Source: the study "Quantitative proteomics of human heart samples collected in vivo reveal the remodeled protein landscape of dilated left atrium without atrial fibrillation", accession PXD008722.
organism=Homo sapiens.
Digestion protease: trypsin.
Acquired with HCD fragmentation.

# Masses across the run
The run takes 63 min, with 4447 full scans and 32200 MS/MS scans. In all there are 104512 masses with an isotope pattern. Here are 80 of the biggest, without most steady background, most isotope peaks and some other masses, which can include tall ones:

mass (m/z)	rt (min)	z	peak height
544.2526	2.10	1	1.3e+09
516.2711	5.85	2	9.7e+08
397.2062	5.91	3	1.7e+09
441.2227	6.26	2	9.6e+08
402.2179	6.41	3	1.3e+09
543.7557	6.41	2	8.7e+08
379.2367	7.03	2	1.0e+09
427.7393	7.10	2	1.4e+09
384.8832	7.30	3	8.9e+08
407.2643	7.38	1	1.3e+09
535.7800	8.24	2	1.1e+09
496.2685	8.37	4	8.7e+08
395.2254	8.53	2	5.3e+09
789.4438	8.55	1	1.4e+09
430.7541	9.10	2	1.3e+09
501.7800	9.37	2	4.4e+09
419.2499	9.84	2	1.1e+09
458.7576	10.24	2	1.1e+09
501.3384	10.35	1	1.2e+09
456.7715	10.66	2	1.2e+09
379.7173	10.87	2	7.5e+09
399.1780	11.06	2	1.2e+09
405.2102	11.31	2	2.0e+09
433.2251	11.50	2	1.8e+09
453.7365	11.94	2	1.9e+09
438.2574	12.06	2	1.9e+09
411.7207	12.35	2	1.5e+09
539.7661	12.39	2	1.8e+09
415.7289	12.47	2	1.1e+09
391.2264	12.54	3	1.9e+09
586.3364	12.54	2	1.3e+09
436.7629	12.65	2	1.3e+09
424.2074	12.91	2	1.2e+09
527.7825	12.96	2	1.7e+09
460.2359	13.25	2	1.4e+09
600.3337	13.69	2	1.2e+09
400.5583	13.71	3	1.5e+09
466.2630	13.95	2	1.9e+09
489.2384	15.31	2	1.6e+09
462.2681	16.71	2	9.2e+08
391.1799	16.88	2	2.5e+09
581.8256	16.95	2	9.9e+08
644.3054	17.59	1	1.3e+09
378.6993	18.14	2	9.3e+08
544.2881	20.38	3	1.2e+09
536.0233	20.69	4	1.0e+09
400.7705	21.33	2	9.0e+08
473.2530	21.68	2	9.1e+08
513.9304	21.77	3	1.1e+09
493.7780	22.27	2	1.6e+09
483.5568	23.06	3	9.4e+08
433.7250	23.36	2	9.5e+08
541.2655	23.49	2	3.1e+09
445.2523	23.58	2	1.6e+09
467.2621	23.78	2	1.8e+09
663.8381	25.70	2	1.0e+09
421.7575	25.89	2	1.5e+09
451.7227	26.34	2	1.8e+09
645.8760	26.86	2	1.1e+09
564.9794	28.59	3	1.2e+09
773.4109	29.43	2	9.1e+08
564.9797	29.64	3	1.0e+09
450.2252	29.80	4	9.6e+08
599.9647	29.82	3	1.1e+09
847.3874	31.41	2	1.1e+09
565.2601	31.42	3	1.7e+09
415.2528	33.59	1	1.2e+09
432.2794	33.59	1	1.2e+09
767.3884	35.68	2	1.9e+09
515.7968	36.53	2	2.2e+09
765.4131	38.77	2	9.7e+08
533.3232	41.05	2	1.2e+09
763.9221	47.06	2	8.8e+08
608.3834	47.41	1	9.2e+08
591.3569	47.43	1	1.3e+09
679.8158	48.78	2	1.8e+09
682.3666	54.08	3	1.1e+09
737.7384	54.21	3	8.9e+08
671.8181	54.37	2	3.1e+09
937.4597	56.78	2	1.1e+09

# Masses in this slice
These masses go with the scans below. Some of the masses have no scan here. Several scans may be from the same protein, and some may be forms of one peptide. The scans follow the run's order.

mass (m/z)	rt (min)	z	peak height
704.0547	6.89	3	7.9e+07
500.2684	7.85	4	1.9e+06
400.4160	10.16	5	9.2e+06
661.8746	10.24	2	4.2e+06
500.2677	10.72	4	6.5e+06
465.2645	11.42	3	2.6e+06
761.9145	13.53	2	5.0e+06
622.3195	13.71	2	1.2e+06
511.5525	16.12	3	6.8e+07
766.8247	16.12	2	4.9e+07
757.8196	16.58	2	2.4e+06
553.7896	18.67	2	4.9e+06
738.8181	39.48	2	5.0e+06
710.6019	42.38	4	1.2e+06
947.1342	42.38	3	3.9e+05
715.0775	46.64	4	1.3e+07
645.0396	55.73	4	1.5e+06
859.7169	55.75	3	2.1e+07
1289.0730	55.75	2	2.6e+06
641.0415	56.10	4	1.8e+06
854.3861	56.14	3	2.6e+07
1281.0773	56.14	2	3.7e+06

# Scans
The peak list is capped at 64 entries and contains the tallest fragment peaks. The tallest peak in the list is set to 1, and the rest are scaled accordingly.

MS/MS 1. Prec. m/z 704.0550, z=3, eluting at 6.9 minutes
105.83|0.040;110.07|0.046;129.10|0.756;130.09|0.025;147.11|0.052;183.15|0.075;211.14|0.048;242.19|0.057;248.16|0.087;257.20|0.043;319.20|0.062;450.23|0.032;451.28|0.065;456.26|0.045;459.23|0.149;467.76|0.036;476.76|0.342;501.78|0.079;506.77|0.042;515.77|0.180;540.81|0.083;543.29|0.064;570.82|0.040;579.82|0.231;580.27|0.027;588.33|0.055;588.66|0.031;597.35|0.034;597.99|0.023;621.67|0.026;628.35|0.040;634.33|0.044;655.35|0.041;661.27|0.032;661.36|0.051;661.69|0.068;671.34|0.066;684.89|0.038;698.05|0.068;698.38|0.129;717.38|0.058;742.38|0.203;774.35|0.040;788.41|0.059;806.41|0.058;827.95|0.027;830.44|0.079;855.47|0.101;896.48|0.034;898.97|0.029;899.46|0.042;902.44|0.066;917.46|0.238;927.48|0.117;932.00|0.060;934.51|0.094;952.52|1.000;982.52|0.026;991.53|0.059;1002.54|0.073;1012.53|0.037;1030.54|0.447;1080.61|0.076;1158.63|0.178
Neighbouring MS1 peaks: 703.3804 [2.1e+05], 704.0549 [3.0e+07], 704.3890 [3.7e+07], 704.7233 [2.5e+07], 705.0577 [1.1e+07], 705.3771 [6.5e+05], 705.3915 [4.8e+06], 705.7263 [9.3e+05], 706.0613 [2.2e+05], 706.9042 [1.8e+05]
Peak labels: y1 at 147.11, y2 at 248.16, y3 at 319.20, y4 at 456.26, y5 at 543.29, y6 at 671.34, y7 at 742.38, y8 at 855.47, y9 at 952.52, y9^2+ at 476.76, y10 at 1080.61, y10^2+ at 540.81, y11^2+ at 597.35, y15^2+ at 830.44, y16^2+ at 898.97, y17^2+ at 927.48, y18^2+ at 991.53, y18^3+ at 661.36, b2 at 257.20, b2^2+ at 129.10, b4 at 451.28, b5 at 588.33, b6 at 717.38, b7 at 788.41, b8 at 917.46, b8^2+ at 459.23, b9 at 1030.54, b9^2+ at 515.77, b10 at 1158.63, b10^2+ at 579.82, b11^2+ at 628.35, b12^2+ at 684.89, b15^2+ at 827.95, b16^2+ at 896.48, b17^2+ at 932.00, b18^2+ at 982.52, y1-NH3 at 130.09, y9-H2O at 934.51, y9-H2O^2+ at 467.76, b8-H2O^2+ at 450.23, b9-H2O at 1012.53, b9-H2O^2+ at 506.77, b10-H2O^2+ at 570.82, a9 at 1002.54, parent-H2O^3+ at 698.05, parent-NH3^3+ at 698.38, internal PL-CO at 183.15, internal PL at 211.14, internal IK at 242.19, internal PLAQSH at 634.33, imm(H) at 110.07, y18^3+ isotope at 661.69
Rank 1: KKGHHEAEIKPLAQSHATK (0.70); or KKGHHEAELKPLAQSHATK (0.30)
The I/L forms fit the peaks equally well.
From: Myoglobin (MB, P02144)

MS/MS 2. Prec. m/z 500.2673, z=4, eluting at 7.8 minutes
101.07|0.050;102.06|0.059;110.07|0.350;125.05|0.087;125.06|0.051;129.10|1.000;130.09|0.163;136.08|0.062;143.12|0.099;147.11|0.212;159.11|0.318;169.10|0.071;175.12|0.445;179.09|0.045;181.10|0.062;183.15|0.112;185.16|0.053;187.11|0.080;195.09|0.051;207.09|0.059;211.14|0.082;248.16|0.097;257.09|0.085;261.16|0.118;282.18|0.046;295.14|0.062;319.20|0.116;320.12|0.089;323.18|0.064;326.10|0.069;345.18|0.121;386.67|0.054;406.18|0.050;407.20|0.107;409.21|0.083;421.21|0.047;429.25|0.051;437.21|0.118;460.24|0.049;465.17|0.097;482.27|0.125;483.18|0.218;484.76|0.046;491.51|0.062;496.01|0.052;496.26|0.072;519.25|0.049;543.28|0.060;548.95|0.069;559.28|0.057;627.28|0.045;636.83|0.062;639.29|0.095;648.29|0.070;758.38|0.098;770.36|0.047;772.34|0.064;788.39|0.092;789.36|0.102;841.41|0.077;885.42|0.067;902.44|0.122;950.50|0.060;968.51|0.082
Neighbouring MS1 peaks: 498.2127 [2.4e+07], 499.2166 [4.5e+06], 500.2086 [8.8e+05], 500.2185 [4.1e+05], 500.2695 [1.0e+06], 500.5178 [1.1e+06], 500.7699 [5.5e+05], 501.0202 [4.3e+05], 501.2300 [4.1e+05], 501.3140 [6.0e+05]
Peak labels: y1 at 147.11, y2 at 248.16, y3 at 319.20, y5 at 559.28, y7 at 758.38, y9 at 968.51, y9^2+ at 484.76, b3 at 323.18, b4 at 460.24, b5^2+ at 295.14, b7 at 789.36, b8 at 902.44, y1-H2O at 129.10, y1-NH3 at 130.09, y9-H2O at 950.50, b2-NH3 at 169.10, b7-NH3 at 772.34, b7-NH3^2+ at 386.67, b8-NH3 at 885.42, parent-NH3^4+ at 496.01, internal PLA at 282.18, imm(Q) at 101.07, imm(E) at 102.06, imm(H) at 110.07, parent-NH3^4+ isotope at 496.26
Rank 1: KGHHEAEIKPLAQSH[+15.9949]ATK (0.35); or KGHHEAELKPLAQSH[+15.9949]ATK (0.35)
The I/L forms fit the peaks equally well.
From: Myoglobin (MB, P02144), if the peptide is right

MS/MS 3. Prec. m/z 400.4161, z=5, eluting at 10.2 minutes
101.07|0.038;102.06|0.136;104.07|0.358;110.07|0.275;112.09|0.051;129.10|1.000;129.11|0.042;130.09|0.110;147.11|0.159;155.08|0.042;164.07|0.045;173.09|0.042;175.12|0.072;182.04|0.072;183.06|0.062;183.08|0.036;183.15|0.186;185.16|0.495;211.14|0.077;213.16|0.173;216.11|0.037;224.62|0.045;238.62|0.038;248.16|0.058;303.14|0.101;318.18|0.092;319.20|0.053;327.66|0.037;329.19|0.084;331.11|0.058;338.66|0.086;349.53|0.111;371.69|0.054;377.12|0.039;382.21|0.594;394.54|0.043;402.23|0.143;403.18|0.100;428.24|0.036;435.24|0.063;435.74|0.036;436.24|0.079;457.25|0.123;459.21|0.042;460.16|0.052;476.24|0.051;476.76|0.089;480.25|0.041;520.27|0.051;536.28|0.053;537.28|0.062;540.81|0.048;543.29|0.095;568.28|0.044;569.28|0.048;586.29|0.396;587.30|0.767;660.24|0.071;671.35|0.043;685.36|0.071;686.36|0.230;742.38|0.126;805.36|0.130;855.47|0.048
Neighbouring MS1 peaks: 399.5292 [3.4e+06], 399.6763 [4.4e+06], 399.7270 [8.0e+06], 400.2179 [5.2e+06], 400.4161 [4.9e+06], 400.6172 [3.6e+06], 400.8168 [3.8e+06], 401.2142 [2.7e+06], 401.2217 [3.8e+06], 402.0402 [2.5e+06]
Peak labels: y1 at 147.11, y2 at 248.16, y3 at 319.20, y5 at 543.29, y6 at 671.35, y7 at 742.38, y7^2+ at 371.69, y8 at 855.47, y8^2+ at 428.24, y9^2+ at 476.76, y9^3+ at 318.18, y10^2+ at 540.81, b4 at 476.24, b4^2+ at 238.62, b5^2+ at 303.14, b6^2+ at 338.66, b7 at 805.36, b7^2+ at 403.18, y1-H2O at 129.10, y1-NH3 at 130.09, y6-NH3^2+ at 327.66, b4-NH3 at 459.21, imm(Q) at 101.07, imm(E) at 102.06, imm(H) at 110.07
Rank 1: KGH[+15.9949]HEAEIKPLAQSHATK (0.25); or KGH[+15.9949]HEAELKPLAQSHATK (0.25); or KGHH[+15.9949]EAEIKPLAQSHATK (0.25)
From: Myoglobin (MB, P02144), if the peptide is right

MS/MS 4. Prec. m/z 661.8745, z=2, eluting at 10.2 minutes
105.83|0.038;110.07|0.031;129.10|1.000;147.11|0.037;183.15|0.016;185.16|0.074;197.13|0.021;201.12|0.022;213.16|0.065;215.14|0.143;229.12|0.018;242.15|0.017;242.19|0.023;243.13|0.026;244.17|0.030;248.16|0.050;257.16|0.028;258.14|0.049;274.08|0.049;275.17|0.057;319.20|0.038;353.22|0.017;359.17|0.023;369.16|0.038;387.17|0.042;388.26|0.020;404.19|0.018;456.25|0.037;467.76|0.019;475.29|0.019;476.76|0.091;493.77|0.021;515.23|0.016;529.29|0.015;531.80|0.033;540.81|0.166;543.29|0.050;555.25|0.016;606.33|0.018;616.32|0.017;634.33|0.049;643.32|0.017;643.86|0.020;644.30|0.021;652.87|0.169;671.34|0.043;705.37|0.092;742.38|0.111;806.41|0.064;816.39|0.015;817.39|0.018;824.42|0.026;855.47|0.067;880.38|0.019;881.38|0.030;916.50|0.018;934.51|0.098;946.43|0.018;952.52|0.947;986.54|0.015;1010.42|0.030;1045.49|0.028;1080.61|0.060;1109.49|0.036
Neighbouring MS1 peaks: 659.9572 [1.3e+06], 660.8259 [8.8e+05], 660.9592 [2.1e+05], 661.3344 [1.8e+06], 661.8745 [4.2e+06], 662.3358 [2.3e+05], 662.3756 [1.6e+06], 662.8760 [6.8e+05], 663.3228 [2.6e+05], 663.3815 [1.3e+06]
Peak labels: y1 at 147.11, y2 at 248.16, y3 at 319.20, y4 at 456.25, y5 at 543.29, y6 at 671.34, y7 at 742.38, y8 at 855.47, y9 at 952.52, y9^2+ at 476.76, y10 at 1080.61, y10^2+ at 540.81, b2 at 243.13, y1-H2O at 129.10, y9-H2O at 934.51, y9-H2O^2+ at 467.76, y10-H2O^2+ at 531.80, b3-H2O at 353.22, b9-H2O at 986.54, b9-H2O^2+ at 493.77, b10-H2O^2+ at 529.29, a2 at 215.14, parent-H2O^2+ at 652.87, internal IK at 242.19, internal PLAQSH at 634.33, imm(H) at 110.07
Rank 1: EIKPLAQSHATK (0.50); or ELKPLAQSHATK (0.50)
The I/L forms fit the peaks equally well.
From: Myoglobin (MB, P02144)

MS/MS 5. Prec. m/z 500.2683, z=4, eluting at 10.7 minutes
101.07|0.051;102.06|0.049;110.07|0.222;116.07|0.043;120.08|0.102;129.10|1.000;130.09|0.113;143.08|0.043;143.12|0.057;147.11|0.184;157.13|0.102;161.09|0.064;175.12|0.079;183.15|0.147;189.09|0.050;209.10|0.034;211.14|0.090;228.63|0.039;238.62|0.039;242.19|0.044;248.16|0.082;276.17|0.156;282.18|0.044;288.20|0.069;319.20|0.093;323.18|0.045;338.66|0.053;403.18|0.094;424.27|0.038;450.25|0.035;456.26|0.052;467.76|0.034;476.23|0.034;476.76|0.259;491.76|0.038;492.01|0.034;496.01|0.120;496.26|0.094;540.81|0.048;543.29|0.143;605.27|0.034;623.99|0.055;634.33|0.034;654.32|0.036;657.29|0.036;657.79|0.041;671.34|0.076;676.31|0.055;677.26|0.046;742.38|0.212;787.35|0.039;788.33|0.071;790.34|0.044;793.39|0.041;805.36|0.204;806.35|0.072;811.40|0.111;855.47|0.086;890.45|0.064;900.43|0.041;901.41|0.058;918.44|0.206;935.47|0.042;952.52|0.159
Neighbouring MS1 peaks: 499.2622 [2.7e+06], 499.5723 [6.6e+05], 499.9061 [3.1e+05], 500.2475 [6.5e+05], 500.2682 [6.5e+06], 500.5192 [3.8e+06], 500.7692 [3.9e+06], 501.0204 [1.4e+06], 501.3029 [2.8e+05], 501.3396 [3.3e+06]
Peak labels: y1 at 147.11, y2 at 248.16, y3 at 319.20, y4 at 456.26, y4^2+ at 228.63, y5 at 543.29, y6 at 671.34, y7 at 742.38, y8 at 855.47, y9 at 952.52, y9^2+ at 476.76, y10^2+ at 540.81, y17^2+ at 935.47, y17^3+ at 623.99, b3 at 323.18, b4 at 476.23, b4^2+ at 238.62, b5 at 605.27, b6 at 676.31, b6^2+ at 338.66, b7 at 805.36, b7^2+ at 403.18, b8 at 918.44, y1-H2O at 129.10, y1-NH3 at 130.09, y2-NH3^2+ at 116.07, y6-NH3 at 654.32, y9-H2O^2+ at 467.76, b7-H2O at 787.35, b7-NH3 at 788.33, b8-H2O at 900.43, b8-NH3 at 901.41, a8 at 890.45, parent-NH3^4+ at 496.01, internal PL-CO at 183.15, internal HA at 209.10, internal PL at 211.14, internal IK at 242.19, internal PLA at 282.18, internal PLAQSH at 634.33, imm(Q) at 101.07, imm(E) at 102.06, imm(H) at 110.07, parent-NH3^4+ isotope at 496.26
Rank 1: KGHH[+15.9949]EAEIKPLAQSHATK (0.40); or KGHH[+15.9949]EAELKPLAQSHATK (0.40); or KGH[+15.9949]HEAEIKPLAQSHATK (0.05)
From: Myoglobin (MB, P02144)

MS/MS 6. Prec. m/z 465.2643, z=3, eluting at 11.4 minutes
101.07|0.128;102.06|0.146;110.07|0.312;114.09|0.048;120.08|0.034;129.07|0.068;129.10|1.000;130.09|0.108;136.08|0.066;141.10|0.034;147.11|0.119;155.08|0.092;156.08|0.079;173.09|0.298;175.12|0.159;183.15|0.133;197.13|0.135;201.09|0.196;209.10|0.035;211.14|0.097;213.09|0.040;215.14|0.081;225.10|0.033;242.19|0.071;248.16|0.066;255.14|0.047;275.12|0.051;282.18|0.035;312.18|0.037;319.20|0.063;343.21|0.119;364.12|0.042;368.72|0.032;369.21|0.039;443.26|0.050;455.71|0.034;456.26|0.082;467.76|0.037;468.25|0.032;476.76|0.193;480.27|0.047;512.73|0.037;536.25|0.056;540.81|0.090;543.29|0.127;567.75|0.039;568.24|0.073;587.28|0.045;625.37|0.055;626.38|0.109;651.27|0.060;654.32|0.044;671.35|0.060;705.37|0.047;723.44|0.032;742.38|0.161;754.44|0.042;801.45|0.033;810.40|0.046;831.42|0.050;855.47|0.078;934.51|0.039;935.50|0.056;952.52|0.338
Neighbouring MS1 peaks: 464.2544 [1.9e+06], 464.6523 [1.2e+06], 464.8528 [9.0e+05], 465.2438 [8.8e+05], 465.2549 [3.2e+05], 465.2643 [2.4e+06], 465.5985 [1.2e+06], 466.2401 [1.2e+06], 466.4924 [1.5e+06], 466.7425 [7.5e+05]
Peak labels: y1 at 147.11, y2 at 248.16, y3 at 319.20, y4 at 456.26, y5 at 543.29, y6 at 671.35, y7 at 742.38, y8 at 855.47, y9 at 952.52, y9^2+ at 476.76, y10^2+ at 540.81, b2 at 201.09, b7 at 723.44, y1-H2O at 129.10, y1-NH3 at 130.09, y6-NH3 at 654.32, y9-H2O at 934.51, y9-NH3 at 935.50, y9-H2O^2+ at 467.76, y9-NH3^2+ at 468.25, a2 at 173.09, internal PL-CO at 183.15, internal HA at 209.10, internal PL at 211.14, internal SH at 225.10, internal IK at 242.19, internal PLA at 282.18, imm(Q) at 101.07, imm(E) at 102.06, imm(H) at 110.07
Rank 1: AEIKPLAQSHATK (0.50); or AELKPLAQSHATK (0.50)
The I/L forms fit the peaks equally well.
From: Myoglobin (MB, P02144)

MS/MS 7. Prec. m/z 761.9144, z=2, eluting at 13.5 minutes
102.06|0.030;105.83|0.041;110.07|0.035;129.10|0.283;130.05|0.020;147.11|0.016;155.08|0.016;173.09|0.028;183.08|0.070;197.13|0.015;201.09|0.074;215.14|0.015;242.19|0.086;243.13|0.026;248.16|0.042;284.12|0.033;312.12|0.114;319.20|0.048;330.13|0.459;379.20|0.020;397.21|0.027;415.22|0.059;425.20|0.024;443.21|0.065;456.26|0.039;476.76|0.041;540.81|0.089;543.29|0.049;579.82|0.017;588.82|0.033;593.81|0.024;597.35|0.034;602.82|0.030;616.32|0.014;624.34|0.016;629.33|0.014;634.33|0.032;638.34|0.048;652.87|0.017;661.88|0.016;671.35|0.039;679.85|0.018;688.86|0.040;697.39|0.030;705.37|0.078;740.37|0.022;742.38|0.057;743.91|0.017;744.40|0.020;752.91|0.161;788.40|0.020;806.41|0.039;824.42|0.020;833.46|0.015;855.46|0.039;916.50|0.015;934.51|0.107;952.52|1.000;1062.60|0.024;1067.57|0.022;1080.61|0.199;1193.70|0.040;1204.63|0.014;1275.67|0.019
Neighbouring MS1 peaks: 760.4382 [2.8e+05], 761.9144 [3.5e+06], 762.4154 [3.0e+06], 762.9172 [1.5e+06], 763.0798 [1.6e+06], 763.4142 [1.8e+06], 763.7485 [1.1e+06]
Peak labels: y1 at 147.11, y2 at 248.16, y3 at 319.20, y4 at 456.26, y5 at 543.29, y6 at 671.35, y7 at 742.38, y8 at 855.46, y9 at 952.52, y9^2+ at 476.76, y10 at 1080.61, y10^2+ at 540.81, y11 at 1193.70, y11^2+ at 597.35, y12^2+ at 661.88, y13^2+ at 697.39, b2 at 201.09, b3 at 330.13, b4 at 443.21, b10 at 1067.57, b11 at 1204.63, b11^2+ at 602.82, b12 at 1275.67, b12^2+ at 638.34, b13^2+ at 688.86, y1-H2O at 129.10, y9-H2O at 934.51, y10-H2O at 1062.60, y12-H2O^2+ at 652.87, b2-H2O at 183.08, b3-H2O at 312.12, b4-H2O at 425.20, b11-H2O^2+ at 593.81, b12-H2O^2+ at 629.33, b13-H2O^2+ at 679.85, a1 at 102.06, a2 at 173.09, a4 at 415.22, parent-H2O^2+ at 752.91, internal EI-CO at 215.14, internal IK at 242.19, internal EI at 243.13, internal PLAQSH at 634.33, imm(H) at 110.07
Rank 1: EAEIKPLAQSHATK (0.50); or EAELKPLAQSHATK (0.50)
The I/L forms fit the peaks equally well.
From: Myoglobin (MB, P02144)

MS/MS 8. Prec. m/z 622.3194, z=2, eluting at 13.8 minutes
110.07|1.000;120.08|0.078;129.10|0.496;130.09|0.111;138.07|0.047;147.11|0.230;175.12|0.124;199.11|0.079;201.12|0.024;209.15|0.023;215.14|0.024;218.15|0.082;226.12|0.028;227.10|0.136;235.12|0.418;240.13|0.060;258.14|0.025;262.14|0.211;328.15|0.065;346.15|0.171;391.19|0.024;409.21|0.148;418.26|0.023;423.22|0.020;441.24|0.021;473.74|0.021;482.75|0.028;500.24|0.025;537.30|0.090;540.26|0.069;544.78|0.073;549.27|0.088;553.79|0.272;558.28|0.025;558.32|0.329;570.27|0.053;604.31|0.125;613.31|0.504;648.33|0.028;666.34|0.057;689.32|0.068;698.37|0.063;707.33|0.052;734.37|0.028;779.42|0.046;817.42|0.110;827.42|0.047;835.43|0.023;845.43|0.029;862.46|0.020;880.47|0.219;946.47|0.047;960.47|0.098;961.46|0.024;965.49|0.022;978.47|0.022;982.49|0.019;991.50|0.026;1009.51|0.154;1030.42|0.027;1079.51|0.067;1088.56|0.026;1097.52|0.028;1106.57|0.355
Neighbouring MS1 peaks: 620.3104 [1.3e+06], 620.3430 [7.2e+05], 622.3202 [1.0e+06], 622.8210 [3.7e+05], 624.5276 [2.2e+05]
Peak labels: y1 at 147.11, y2 at 262.14, y3 at 409.21, y4 at 537.30, y5 at 666.34, y6 at 779.42, y7 at 880.47, y8 at 1009.51, y9 at 1106.57, y9^2+ at 553.79, b2 at 235.12, b6 at 707.33, b7 at 835.43, b8 at 982.49, b9 at 1097.52, b9^2+ at 549.27, y1-H2O at 129.10, y1-NH3 at 130.09, y3-H2O at 391.19, y5-H2O at 648.33, y7-H2O at 862.46, y8-H2O at 991.50, y9-H2O at 1088.56, y9-H2O^2+ at 544.78, b3-H2O at 346.15, b6-H2O at 689.32, b7-H2O at 817.42, b8-H2O^2+ at 482.75, b9-H2O at 1079.51, b9-H2O^2+ at 540.26, parent-H2O^2+ at 613.31, internal PE-CO at 199.11, internal TL at 215.14, internal PE at 227.10, internal EK-H2O at 240.13, internal EK at 258.14, internal PET at 328.15, internal PETL at 441.24, internal PETLE at 570.27, internal PETLEK at 698.37, imm(H) at 110.07, imm(F) at 120.08
Rank 1: HPETLEKFDK (0.99)
From: Myoglobin (MB, P02144)

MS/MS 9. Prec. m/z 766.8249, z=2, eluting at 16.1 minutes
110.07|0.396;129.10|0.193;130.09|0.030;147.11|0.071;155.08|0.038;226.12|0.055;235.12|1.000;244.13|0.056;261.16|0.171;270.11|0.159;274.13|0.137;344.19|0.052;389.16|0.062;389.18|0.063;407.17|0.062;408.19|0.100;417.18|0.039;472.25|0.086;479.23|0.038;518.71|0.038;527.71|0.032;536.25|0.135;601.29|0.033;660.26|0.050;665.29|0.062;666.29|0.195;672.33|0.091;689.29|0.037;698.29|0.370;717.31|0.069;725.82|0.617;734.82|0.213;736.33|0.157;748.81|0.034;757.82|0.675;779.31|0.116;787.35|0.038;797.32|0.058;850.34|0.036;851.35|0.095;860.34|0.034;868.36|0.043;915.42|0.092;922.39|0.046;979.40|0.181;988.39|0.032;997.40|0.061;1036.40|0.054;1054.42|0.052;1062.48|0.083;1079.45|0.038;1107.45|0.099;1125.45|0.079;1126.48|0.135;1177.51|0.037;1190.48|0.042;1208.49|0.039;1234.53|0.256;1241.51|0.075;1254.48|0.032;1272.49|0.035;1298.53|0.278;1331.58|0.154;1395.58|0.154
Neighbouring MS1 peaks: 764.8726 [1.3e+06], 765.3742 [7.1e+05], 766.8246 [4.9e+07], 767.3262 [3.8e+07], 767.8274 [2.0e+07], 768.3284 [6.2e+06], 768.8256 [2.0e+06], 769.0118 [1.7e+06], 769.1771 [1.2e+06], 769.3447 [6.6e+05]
Peak labels: y1 at 147.11, y2 at 261.16, y3 at 408.19, y4 at 479.23, y5 at 536.25, y6 at 665.29, y7 at 736.33, y8 at 851.35, y9 at 922.39, y11 at 1126.48, y12 at 1241.51, y13 at 1298.53, y14 at 1395.58, y14^2+ at 698.29, b2 at 235.12, b4 at 407.17, b8 at 797.32, b9 at 868.36, b10 at 997.40, b11 at 1054.42, b11^2+ at 527.71, b12 at 1125.45, b13 at 1272.49, y1-H2O at 129.10, y1-NH3 at 130.09, y2-NH3 at 244.13, y3-CH4SO at 344.19, y5-CH4SO at 472.25, y6-CH4SO at 601.29, y7-CH4SO at 672.33, y8-CH4SO at 787.35, y8-H2O^2+ at 417.18, y10-CH4SO at 915.42, y11-CH4SO at 1062.48, y12-CH4SO at 1177.51, y13-CH4SO at 1234.53, y14-CH4SO at 1331.58, y14-CH4SO^2+ at 666.29, y14-H2O^2+ at 689.29, b3-H2O at 274.13, b4-H2O at 389.16, b8-H2O at 779.31, b9-H2O at 850.34, b11-H2O at 1036.40, b11-H2O^2+ at 518.71, b12-H2O at 1107.45, b13-CH4SO at 1208.49, b13-H2O at 1254.48, parent-CH4SO^2+ at 734.82, parent-H2O^2+ at 757.82, internal PG at 155.08, internal PGD at 270.11, imm(H) at 110.07
Rank 1: HPGDFGADAQ[+0.9840]GAM[+15.9949]NK (0.99)
From: Myoglobin (MB, P02144)

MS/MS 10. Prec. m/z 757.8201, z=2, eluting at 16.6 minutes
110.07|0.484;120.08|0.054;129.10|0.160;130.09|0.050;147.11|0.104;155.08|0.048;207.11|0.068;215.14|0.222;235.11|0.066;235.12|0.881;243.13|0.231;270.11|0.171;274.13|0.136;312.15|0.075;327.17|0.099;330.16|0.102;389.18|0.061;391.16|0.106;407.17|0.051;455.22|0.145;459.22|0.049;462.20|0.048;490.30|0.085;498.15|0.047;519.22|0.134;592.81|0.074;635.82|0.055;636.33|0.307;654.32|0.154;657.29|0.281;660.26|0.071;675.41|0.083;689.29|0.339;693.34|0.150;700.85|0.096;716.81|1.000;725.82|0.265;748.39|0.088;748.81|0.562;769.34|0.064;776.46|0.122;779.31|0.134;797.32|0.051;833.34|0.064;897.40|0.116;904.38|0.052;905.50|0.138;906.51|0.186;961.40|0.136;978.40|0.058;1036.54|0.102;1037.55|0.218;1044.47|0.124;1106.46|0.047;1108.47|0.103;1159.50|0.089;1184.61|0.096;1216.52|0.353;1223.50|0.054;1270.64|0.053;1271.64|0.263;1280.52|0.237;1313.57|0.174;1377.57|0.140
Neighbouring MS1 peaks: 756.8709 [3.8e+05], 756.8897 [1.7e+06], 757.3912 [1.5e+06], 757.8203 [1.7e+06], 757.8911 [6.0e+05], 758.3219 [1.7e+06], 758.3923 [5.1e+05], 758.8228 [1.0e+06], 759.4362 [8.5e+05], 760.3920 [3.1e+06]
Relative to scan 9, this peptide measures about 18.01 Da lighter. The peaks in common include scan 9's b2, b4, b8 and y1. Moved by the same mass: scan 9's y8 to 833.34, y9 to 904.38, y11 to 1108.47, y12 to 1223.50, y13 to 1280.52.
Peak labels: y1 at 147.11, y3 at 391.16, y4 at 462.20, y5 at 519.22, y8 at 833.34, y9 at 904.38, y10 at 961.40, y11 at 1108.47, y12 at 1223.50, y13 at 1280.52, y14 at 1377.57, y14^2+ at 689.29, b2 at 235.12, b4 at 407.17, b8 at 797.32, y1-H2O at 129.10, y1-NH3 at 130.09, y3-CH4SO at 327.17, y5-CH4SO at 455.22, y7-CH4SO at 654.32, y8-CH4SO at 769.34, y10-CH4SO at 897.40, y11-CH4SO at 1044.47, y12-CH4SO at 1159.50, y13-CH4SO at 1216.52, y14-CH4SO at 1313.57, y14-CH4SO^2+ at 657.29, b3-H2O at 274.13, b8-H2O at 779.31, b10-H2O at 978.40, b12-H2O at 1106.46, parent-CH4SO^2+ at 725.82, parent-H2O^2+ at 748.81, internal PGD at 270.11, imm(H) at 110.07, imm(F) at 120.08
Rank 1: HPGDFGADAQGAM[+15.9949]N[-17.0265]K (0.75)
From: Myoglobin (MB, P02144), if the peptide is right

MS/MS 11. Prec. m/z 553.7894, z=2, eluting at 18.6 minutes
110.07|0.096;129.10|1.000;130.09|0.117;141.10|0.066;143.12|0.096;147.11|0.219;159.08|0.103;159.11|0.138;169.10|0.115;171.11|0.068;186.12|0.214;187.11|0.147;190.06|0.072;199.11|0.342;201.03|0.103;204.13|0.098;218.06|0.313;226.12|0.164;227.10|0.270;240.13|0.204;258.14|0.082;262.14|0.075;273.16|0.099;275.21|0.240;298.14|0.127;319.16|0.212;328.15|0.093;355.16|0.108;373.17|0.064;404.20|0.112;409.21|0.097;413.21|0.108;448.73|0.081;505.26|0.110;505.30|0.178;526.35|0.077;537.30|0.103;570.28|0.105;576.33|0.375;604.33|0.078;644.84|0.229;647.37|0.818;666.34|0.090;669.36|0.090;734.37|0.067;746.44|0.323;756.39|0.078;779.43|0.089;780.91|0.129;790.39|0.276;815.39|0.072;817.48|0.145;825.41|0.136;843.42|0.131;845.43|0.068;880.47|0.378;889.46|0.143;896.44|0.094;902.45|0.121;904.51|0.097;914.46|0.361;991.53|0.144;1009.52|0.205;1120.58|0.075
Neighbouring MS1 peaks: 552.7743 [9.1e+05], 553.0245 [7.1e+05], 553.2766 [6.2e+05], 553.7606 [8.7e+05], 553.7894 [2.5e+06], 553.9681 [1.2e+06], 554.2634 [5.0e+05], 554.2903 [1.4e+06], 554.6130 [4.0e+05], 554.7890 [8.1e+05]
Relative to scan 8, the neutral mass is about 137.06 Da lighter. The peaks in common include that scan's y1, y2, y3, y4, y5, y6, y7 and y8.
Peak labels: y1 at 147.11, y2 at 262.14, y3 at 409.21, y4 at 537.30, y5 at 666.34, y6 at 779.43, y7 at 880.47, y8 at 1009.52, y8^2+ at 505.26, b2 at 227.10, b3 at 328.15, y1-H2O at 129.10, y1-NH3 at 130.09, a2 at 199.11
Rank 1: PETLEKFDK (0.99)
From: Myoglobin (MB, P02144)

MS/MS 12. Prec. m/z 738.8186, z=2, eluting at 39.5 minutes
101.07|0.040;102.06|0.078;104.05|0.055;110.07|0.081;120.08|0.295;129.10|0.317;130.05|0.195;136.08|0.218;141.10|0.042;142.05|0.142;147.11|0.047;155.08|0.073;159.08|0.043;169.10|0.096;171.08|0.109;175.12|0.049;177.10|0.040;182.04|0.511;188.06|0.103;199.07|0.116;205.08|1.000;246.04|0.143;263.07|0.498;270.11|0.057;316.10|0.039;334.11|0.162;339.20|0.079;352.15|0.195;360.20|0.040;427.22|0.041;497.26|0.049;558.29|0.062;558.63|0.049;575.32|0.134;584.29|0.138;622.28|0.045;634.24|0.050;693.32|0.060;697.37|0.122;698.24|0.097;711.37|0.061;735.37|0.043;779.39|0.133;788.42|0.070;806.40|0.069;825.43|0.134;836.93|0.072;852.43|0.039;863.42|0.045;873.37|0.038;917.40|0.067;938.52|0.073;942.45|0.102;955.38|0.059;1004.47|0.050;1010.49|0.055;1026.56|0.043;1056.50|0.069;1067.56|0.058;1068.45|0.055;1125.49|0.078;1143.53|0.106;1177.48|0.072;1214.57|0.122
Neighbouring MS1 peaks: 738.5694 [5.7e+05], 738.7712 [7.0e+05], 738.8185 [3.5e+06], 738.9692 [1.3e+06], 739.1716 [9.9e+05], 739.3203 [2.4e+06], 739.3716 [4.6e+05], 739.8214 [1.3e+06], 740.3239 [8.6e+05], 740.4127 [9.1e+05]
Peak labels: y2 at 205.08, y3 at 352.15, y7 at 779.39, y8 at 942.45, y9 at 1056.50, y10 at 1143.53, y11 at 1214.57, b2 at 263.07, b3 at 334.11, b6 at 698.24, b8 at 955.38, b10 at 1125.49, y2-NH3 at 188.06, b2-CH4SO at 199.07, b3-CH4SO at 270.11, b3-H2O at 316.10, b6-CH4SO at 634.24, b9-CH4SO at 1004.47, internal AS at 159.08, imm(E) at 102.06, imm(M) at 104.05, imm(F) at 120.08, imm(Y) at 136.08
Rank 1: DM[+15.9949]ASNYKELGFQ[+0.9840]G (0.90)
From: Myoglobin (MB, P02144)

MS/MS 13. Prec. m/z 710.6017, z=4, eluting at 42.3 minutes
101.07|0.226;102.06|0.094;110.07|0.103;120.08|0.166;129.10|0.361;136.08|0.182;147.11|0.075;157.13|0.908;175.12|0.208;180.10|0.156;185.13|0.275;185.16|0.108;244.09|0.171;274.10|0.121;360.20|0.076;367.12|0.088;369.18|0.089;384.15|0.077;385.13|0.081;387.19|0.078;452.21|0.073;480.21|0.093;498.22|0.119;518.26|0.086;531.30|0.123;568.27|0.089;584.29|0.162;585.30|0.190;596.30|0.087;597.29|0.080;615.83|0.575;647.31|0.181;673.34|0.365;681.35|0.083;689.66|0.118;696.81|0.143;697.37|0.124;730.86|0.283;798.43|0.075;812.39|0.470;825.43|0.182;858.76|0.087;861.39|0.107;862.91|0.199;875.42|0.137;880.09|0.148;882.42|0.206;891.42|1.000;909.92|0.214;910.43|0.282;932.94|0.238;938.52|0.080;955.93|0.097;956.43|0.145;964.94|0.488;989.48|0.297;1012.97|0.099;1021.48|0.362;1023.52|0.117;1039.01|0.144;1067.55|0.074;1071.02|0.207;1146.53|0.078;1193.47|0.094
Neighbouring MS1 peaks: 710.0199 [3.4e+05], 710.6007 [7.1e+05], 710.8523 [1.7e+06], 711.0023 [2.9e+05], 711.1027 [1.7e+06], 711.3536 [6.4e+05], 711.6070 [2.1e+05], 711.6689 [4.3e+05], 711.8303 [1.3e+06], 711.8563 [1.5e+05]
Peak labels: y1 at 175.12, y4 at 531.30, y11^2+ at 615.83, y12^2+ at 673.34, y13^2+ at 730.86, y14^2+ at 812.39, y15^2+ at 862.91, y16^2+ at 891.42, y17^2+ at 964.94, y18^2+ at 1021.48, y19^2+ at 1071.02, b2 at 185.13, b8 at 798.43, y16-H2O^2+ at 882.42, y17-CH4SO^2+ at 932.94, y17-H2O^2+ at 955.93, y17-NH3^2+ at 956.43, y18-CH4SO^2+ at 989.48, y18-NH3^2+ at 1012.97, y19-CH4SO^2+ at 1039.01, b6-H2O at 568.27, b7-H2O at 681.35, b22-NH3^2+ at 1146.53, a2 at 157.13, internal QD at 244.09, internal DGT at 274.10, internal VLM[+15.9949] at 360.20, internal DGTI at 387.19, imm(Q) at 101.07, imm(E) at 102.06, imm(Y) at 136.08
Rank 1: AIQDGTIVLM[+15.9949]GTYDDGATKLNDEARR (0.90)
From: Protein FAM3C (FAM3C, Q92520)

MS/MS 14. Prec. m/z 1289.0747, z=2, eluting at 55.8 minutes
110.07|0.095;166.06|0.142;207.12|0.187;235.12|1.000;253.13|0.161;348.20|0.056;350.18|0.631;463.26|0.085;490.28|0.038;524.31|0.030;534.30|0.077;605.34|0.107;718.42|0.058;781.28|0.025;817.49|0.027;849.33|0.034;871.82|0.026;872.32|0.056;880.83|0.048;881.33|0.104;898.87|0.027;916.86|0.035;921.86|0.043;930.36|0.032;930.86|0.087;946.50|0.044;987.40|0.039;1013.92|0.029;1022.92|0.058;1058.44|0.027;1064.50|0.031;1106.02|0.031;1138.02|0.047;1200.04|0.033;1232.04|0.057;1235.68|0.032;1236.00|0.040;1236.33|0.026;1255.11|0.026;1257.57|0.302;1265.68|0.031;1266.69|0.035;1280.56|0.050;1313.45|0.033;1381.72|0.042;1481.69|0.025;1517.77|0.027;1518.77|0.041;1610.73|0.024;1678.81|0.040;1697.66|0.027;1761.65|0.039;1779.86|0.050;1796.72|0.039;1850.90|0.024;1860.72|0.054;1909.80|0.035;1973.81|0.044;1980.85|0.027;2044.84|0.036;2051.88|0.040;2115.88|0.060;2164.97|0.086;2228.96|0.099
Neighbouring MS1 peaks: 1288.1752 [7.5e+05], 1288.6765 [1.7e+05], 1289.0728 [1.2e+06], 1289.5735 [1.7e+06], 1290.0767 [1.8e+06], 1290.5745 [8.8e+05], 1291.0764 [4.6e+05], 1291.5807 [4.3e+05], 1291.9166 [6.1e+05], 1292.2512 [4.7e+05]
Peak labels: y2 at 253.13, y3 at 350.18, y4 at 463.26, y5 at 534.30, y6 at 605.34, y7 at 718.42, y8 at 817.49, y12 at 1265.68, y14 at 1517.77, b16^2+ at 880.83, b17^2+ at 930.36, y2-H2O at 235.12, b8-H2O at 781.28, b16-H2O^2+ at 871.82, parent-NH3^2+ at 1280.56, internal LPH at 348.20, imm(H) at 110.07, y12 isotope at 1266.69, y14 isotope at 1518.77
Rank 1: TSDM[+15.9949]GGYATC[+57.0215]HDFTEAVIAALPHP (0.90)
From: Isoform A of Isocitrate dehydrogenase [NAD] subunit beta, mitochondrial (IDH3B, O43837-2)

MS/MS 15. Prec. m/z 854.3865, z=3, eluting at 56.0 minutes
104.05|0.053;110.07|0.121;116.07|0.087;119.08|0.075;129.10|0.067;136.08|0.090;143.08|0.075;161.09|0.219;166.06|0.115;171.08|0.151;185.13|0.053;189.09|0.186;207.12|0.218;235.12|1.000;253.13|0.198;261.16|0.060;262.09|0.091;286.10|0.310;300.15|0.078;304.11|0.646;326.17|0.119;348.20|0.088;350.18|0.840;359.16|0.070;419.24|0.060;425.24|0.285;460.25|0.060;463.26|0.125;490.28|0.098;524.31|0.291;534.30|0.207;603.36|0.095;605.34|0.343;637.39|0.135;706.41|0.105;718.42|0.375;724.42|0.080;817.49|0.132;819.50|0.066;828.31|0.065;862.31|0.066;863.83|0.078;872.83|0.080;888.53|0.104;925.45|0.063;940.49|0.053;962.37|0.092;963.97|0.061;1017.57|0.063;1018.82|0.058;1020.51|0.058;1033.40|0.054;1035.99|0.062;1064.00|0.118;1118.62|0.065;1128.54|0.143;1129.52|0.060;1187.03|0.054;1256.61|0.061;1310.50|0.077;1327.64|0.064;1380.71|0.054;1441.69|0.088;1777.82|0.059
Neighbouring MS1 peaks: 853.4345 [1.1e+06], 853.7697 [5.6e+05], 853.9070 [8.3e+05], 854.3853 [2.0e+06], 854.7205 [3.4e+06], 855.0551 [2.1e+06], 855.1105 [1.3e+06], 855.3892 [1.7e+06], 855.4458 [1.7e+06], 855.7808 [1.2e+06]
Compared with scan 14, the neutral mass is about 16.00 Da lighter. Recurring here: scan 14's y2, y3, y4, y5, y6, y7 and y8. Shifted by that mass, divided by the ion's charge: that scan's b16^2+ to 872.83.
Peak labels: y1 at 116.07, y2 at 253.13, y3 at 350.18, y4 at 463.26, y5 at 534.30, y6 at 605.34, y7 at 718.42, y8 at 817.49, y9 at 888.53, y10 at 1017.57, y11 at 1118.62, y13 at 1380.71, y17^2+ at 925.45, y20^2+ at 1064.00, y21^2+ at 1129.52, y22^2+ at 1187.03, b2 at 189.09, b3 at 304.11, b16^2+ at 872.83, y2-H2O at 235.12, b2-H2O at 171.08, b3-H2O at 286.10, b15-H2O^2+ at 828.31, b16-H2O^2+ at 863.83, a2 at 161.09, internal AA at 143.08, internal IA at 185.13, internal TC[+57.0215] at 262.09, internal EAV at 300.15, internal LPH at 348.20, internal ALPH at 419.24, imm(M) at 104.05, imm(H) at 110.07, imm(Y) at 136.08
Rank 1: TSDMGGYATC[+57.0215]HDFTEAVIAALPHP (0.99)
From: Isoform A of Isocitrate dehydrogenase [NAD] subunit beta, mitochondrial (IDH3B, O43837-2)

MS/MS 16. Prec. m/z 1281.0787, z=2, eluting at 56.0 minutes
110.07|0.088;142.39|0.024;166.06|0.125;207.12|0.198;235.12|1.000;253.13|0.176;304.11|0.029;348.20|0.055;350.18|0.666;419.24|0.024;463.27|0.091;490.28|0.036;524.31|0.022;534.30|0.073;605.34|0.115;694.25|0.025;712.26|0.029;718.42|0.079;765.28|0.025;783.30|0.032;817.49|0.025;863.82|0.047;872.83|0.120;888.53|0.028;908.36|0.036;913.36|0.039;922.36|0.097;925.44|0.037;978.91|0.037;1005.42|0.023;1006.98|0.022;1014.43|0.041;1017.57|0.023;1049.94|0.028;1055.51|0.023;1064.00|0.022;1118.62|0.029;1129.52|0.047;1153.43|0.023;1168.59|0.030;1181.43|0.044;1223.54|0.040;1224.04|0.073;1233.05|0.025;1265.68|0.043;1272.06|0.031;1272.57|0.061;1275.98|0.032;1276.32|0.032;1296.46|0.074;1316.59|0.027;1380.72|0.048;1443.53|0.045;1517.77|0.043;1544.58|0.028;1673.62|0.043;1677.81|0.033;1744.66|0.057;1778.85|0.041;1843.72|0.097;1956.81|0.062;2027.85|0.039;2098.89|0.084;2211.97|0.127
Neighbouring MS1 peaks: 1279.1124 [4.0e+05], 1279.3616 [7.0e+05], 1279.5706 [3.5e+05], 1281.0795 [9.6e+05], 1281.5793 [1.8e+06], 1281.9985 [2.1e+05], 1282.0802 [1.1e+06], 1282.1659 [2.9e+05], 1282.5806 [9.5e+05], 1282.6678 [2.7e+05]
The same neutral mass as scan 15, in a different charge state and at about the same time. Shared peaks include that scan's y8, y9, y10, y11, y13, y17^2+, y20^2+ and y21^2+.
Peak labels: y2 at 253.13, y3 at 350.18, y4 at 463.27, y5 at 534.30, y6 at 605.34, y7 at 718.42, y8 at 817.49, y9 at 888.53, y10 at 1017.57, y11 at 1118.62, y12 at 1265.68, y13 at 1380.72, y14 at 1517.77, y15 at 1677.81, y16 at 1778.85, y17^2+ at 925.44, y18^2+ at 1006.98, y20^2+ at 1064.00, y21^2+ at 1129.52, b3 at 304.11, b7 at 712.26, b8 at 783.30, b11 at 1181.43, b12 at 1296.46, b13 at 1443.53, b14 at 1544.58, b15 at 1673.62, b16 at 1744.66, b16^2+ at 872.83, b17 at 1843.72, b17^2+ at 922.36, b18 at 1956.81, b18^2+ at 978.91, b19 at 2027.85, b19^2+ at 1014.43, b20 at 2098.89, b20^2+ at 1049.94, b21 at 2211.97, b23^2+ at 1223.54, y2-H2O at 235.12, b7-H2O at 694.25, b8-H2O at 765.28, b16-H2O^2+ at 863.82, b17-H2O^2+ at 913.36, b19-H2O^2+ at 1005.42, a11 at 1153.43, parent-H2O^2+ at 1272.06, parent-NH3^2+ at 1272.57, internal LPH at 348.20, internal ALPH at 419.24, imm(H) at 110.07, b23^2+ isotope at 1224.04
Rank 1: TSDMGGYATC[+57.0215]HDFTEAVIAALPHP (0.99)
From: Isoform A of Isocitrate dehydrogenase [NAD] subunit beta, mitochondrial (IDH3B, O43837-2)

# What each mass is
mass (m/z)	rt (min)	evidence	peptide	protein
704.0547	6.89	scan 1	KKGHHEAEIKPLAQSHATK (I or L uncertain)	MB
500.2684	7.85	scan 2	KGHHEAEIKPLAQSH[+15.9949]ATK (only a guess)	MB, if the peptide is right
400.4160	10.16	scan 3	KGH[+15.9949]HEAEIKPLAQSHATK (only a guess)	MB, if the peptide is right
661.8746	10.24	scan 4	EIKPLAQSHATK (I or L uncertain)	MB
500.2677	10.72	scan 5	KGHH[+15.9949]EAEIKPLAQSHATK (site uncertain)	MB
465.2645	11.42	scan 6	AEIKPLAQSHATK (I or L uncertain)	MB
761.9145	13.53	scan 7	EAEIKPLAQSHATK (I or L uncertain)	MB
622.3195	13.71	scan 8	HPETLEKFDK	MB
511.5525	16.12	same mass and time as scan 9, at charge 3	HPGDFGADAQ[+0.9840]GAM[+15.9949]NK	MB
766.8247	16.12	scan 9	HPGDFGADAQ[+0.9840]GAM[+15.9949]NK	MB
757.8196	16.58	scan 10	HPGDFGADAQGAM[+15.9949]N[-17.0265]K (uncertain)	MB, if the peptide is right
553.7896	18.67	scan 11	PETLEKFDK	MB
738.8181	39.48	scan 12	DM[+15.9949]ASNYKELGFQ[+0.9840]G	MB
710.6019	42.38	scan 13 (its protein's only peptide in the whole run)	AIQDGTIVLM[+15.9949]GTYDDGATKLNDEARR	FAM3C (rests on one peptide)
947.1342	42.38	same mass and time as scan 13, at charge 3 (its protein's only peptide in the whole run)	AIQDGTIVLM[+15.9949]GTYDDGATKLNDEARR	FAM3C (rests on one peptide)
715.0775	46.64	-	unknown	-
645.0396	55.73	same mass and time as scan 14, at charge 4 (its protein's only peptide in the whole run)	TSDM[+15.9949]GGYATC[+57.0215]HDFTEAVIAALPHP	IDH3B (rests on one peptide)
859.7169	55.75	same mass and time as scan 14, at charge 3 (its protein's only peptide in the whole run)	TSDM[+15.9949]GGYATC[+57.0215]HDFTEAVIAALPHP	IDH3B (rests on one peptide)
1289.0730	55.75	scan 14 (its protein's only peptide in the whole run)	TSDM[+15.9949]GGYATC[+57.0215]HDFTEAVIAALPHP	IDH3B (rests on one peptide)
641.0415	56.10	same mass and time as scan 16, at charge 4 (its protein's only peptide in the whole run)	TSDMGGYATC[+57.0215]HDFTEAVIAALPHP	IDH3B (rests on one peptide)
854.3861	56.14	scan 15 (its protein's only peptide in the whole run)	TSDMGGYATC[+57.0215]HDFTEAVIAALPHP	IDH3B (rests on one peptide)
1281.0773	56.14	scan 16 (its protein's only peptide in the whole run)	TSDMGGYATC[+57.0215]HDFTEAVIAALPHP	IDH3B (rests on one peptide)

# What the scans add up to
- Scans 1, 4, 5, 6, 7, 8, 9, 11 and 12: 9 peptides of Myoglobin (MB, P02144). These scans cover residues 37-46, 79-97, 120-134 and 142-154 of its 154 residues. Scans 2, 3 and 10 may belong here too.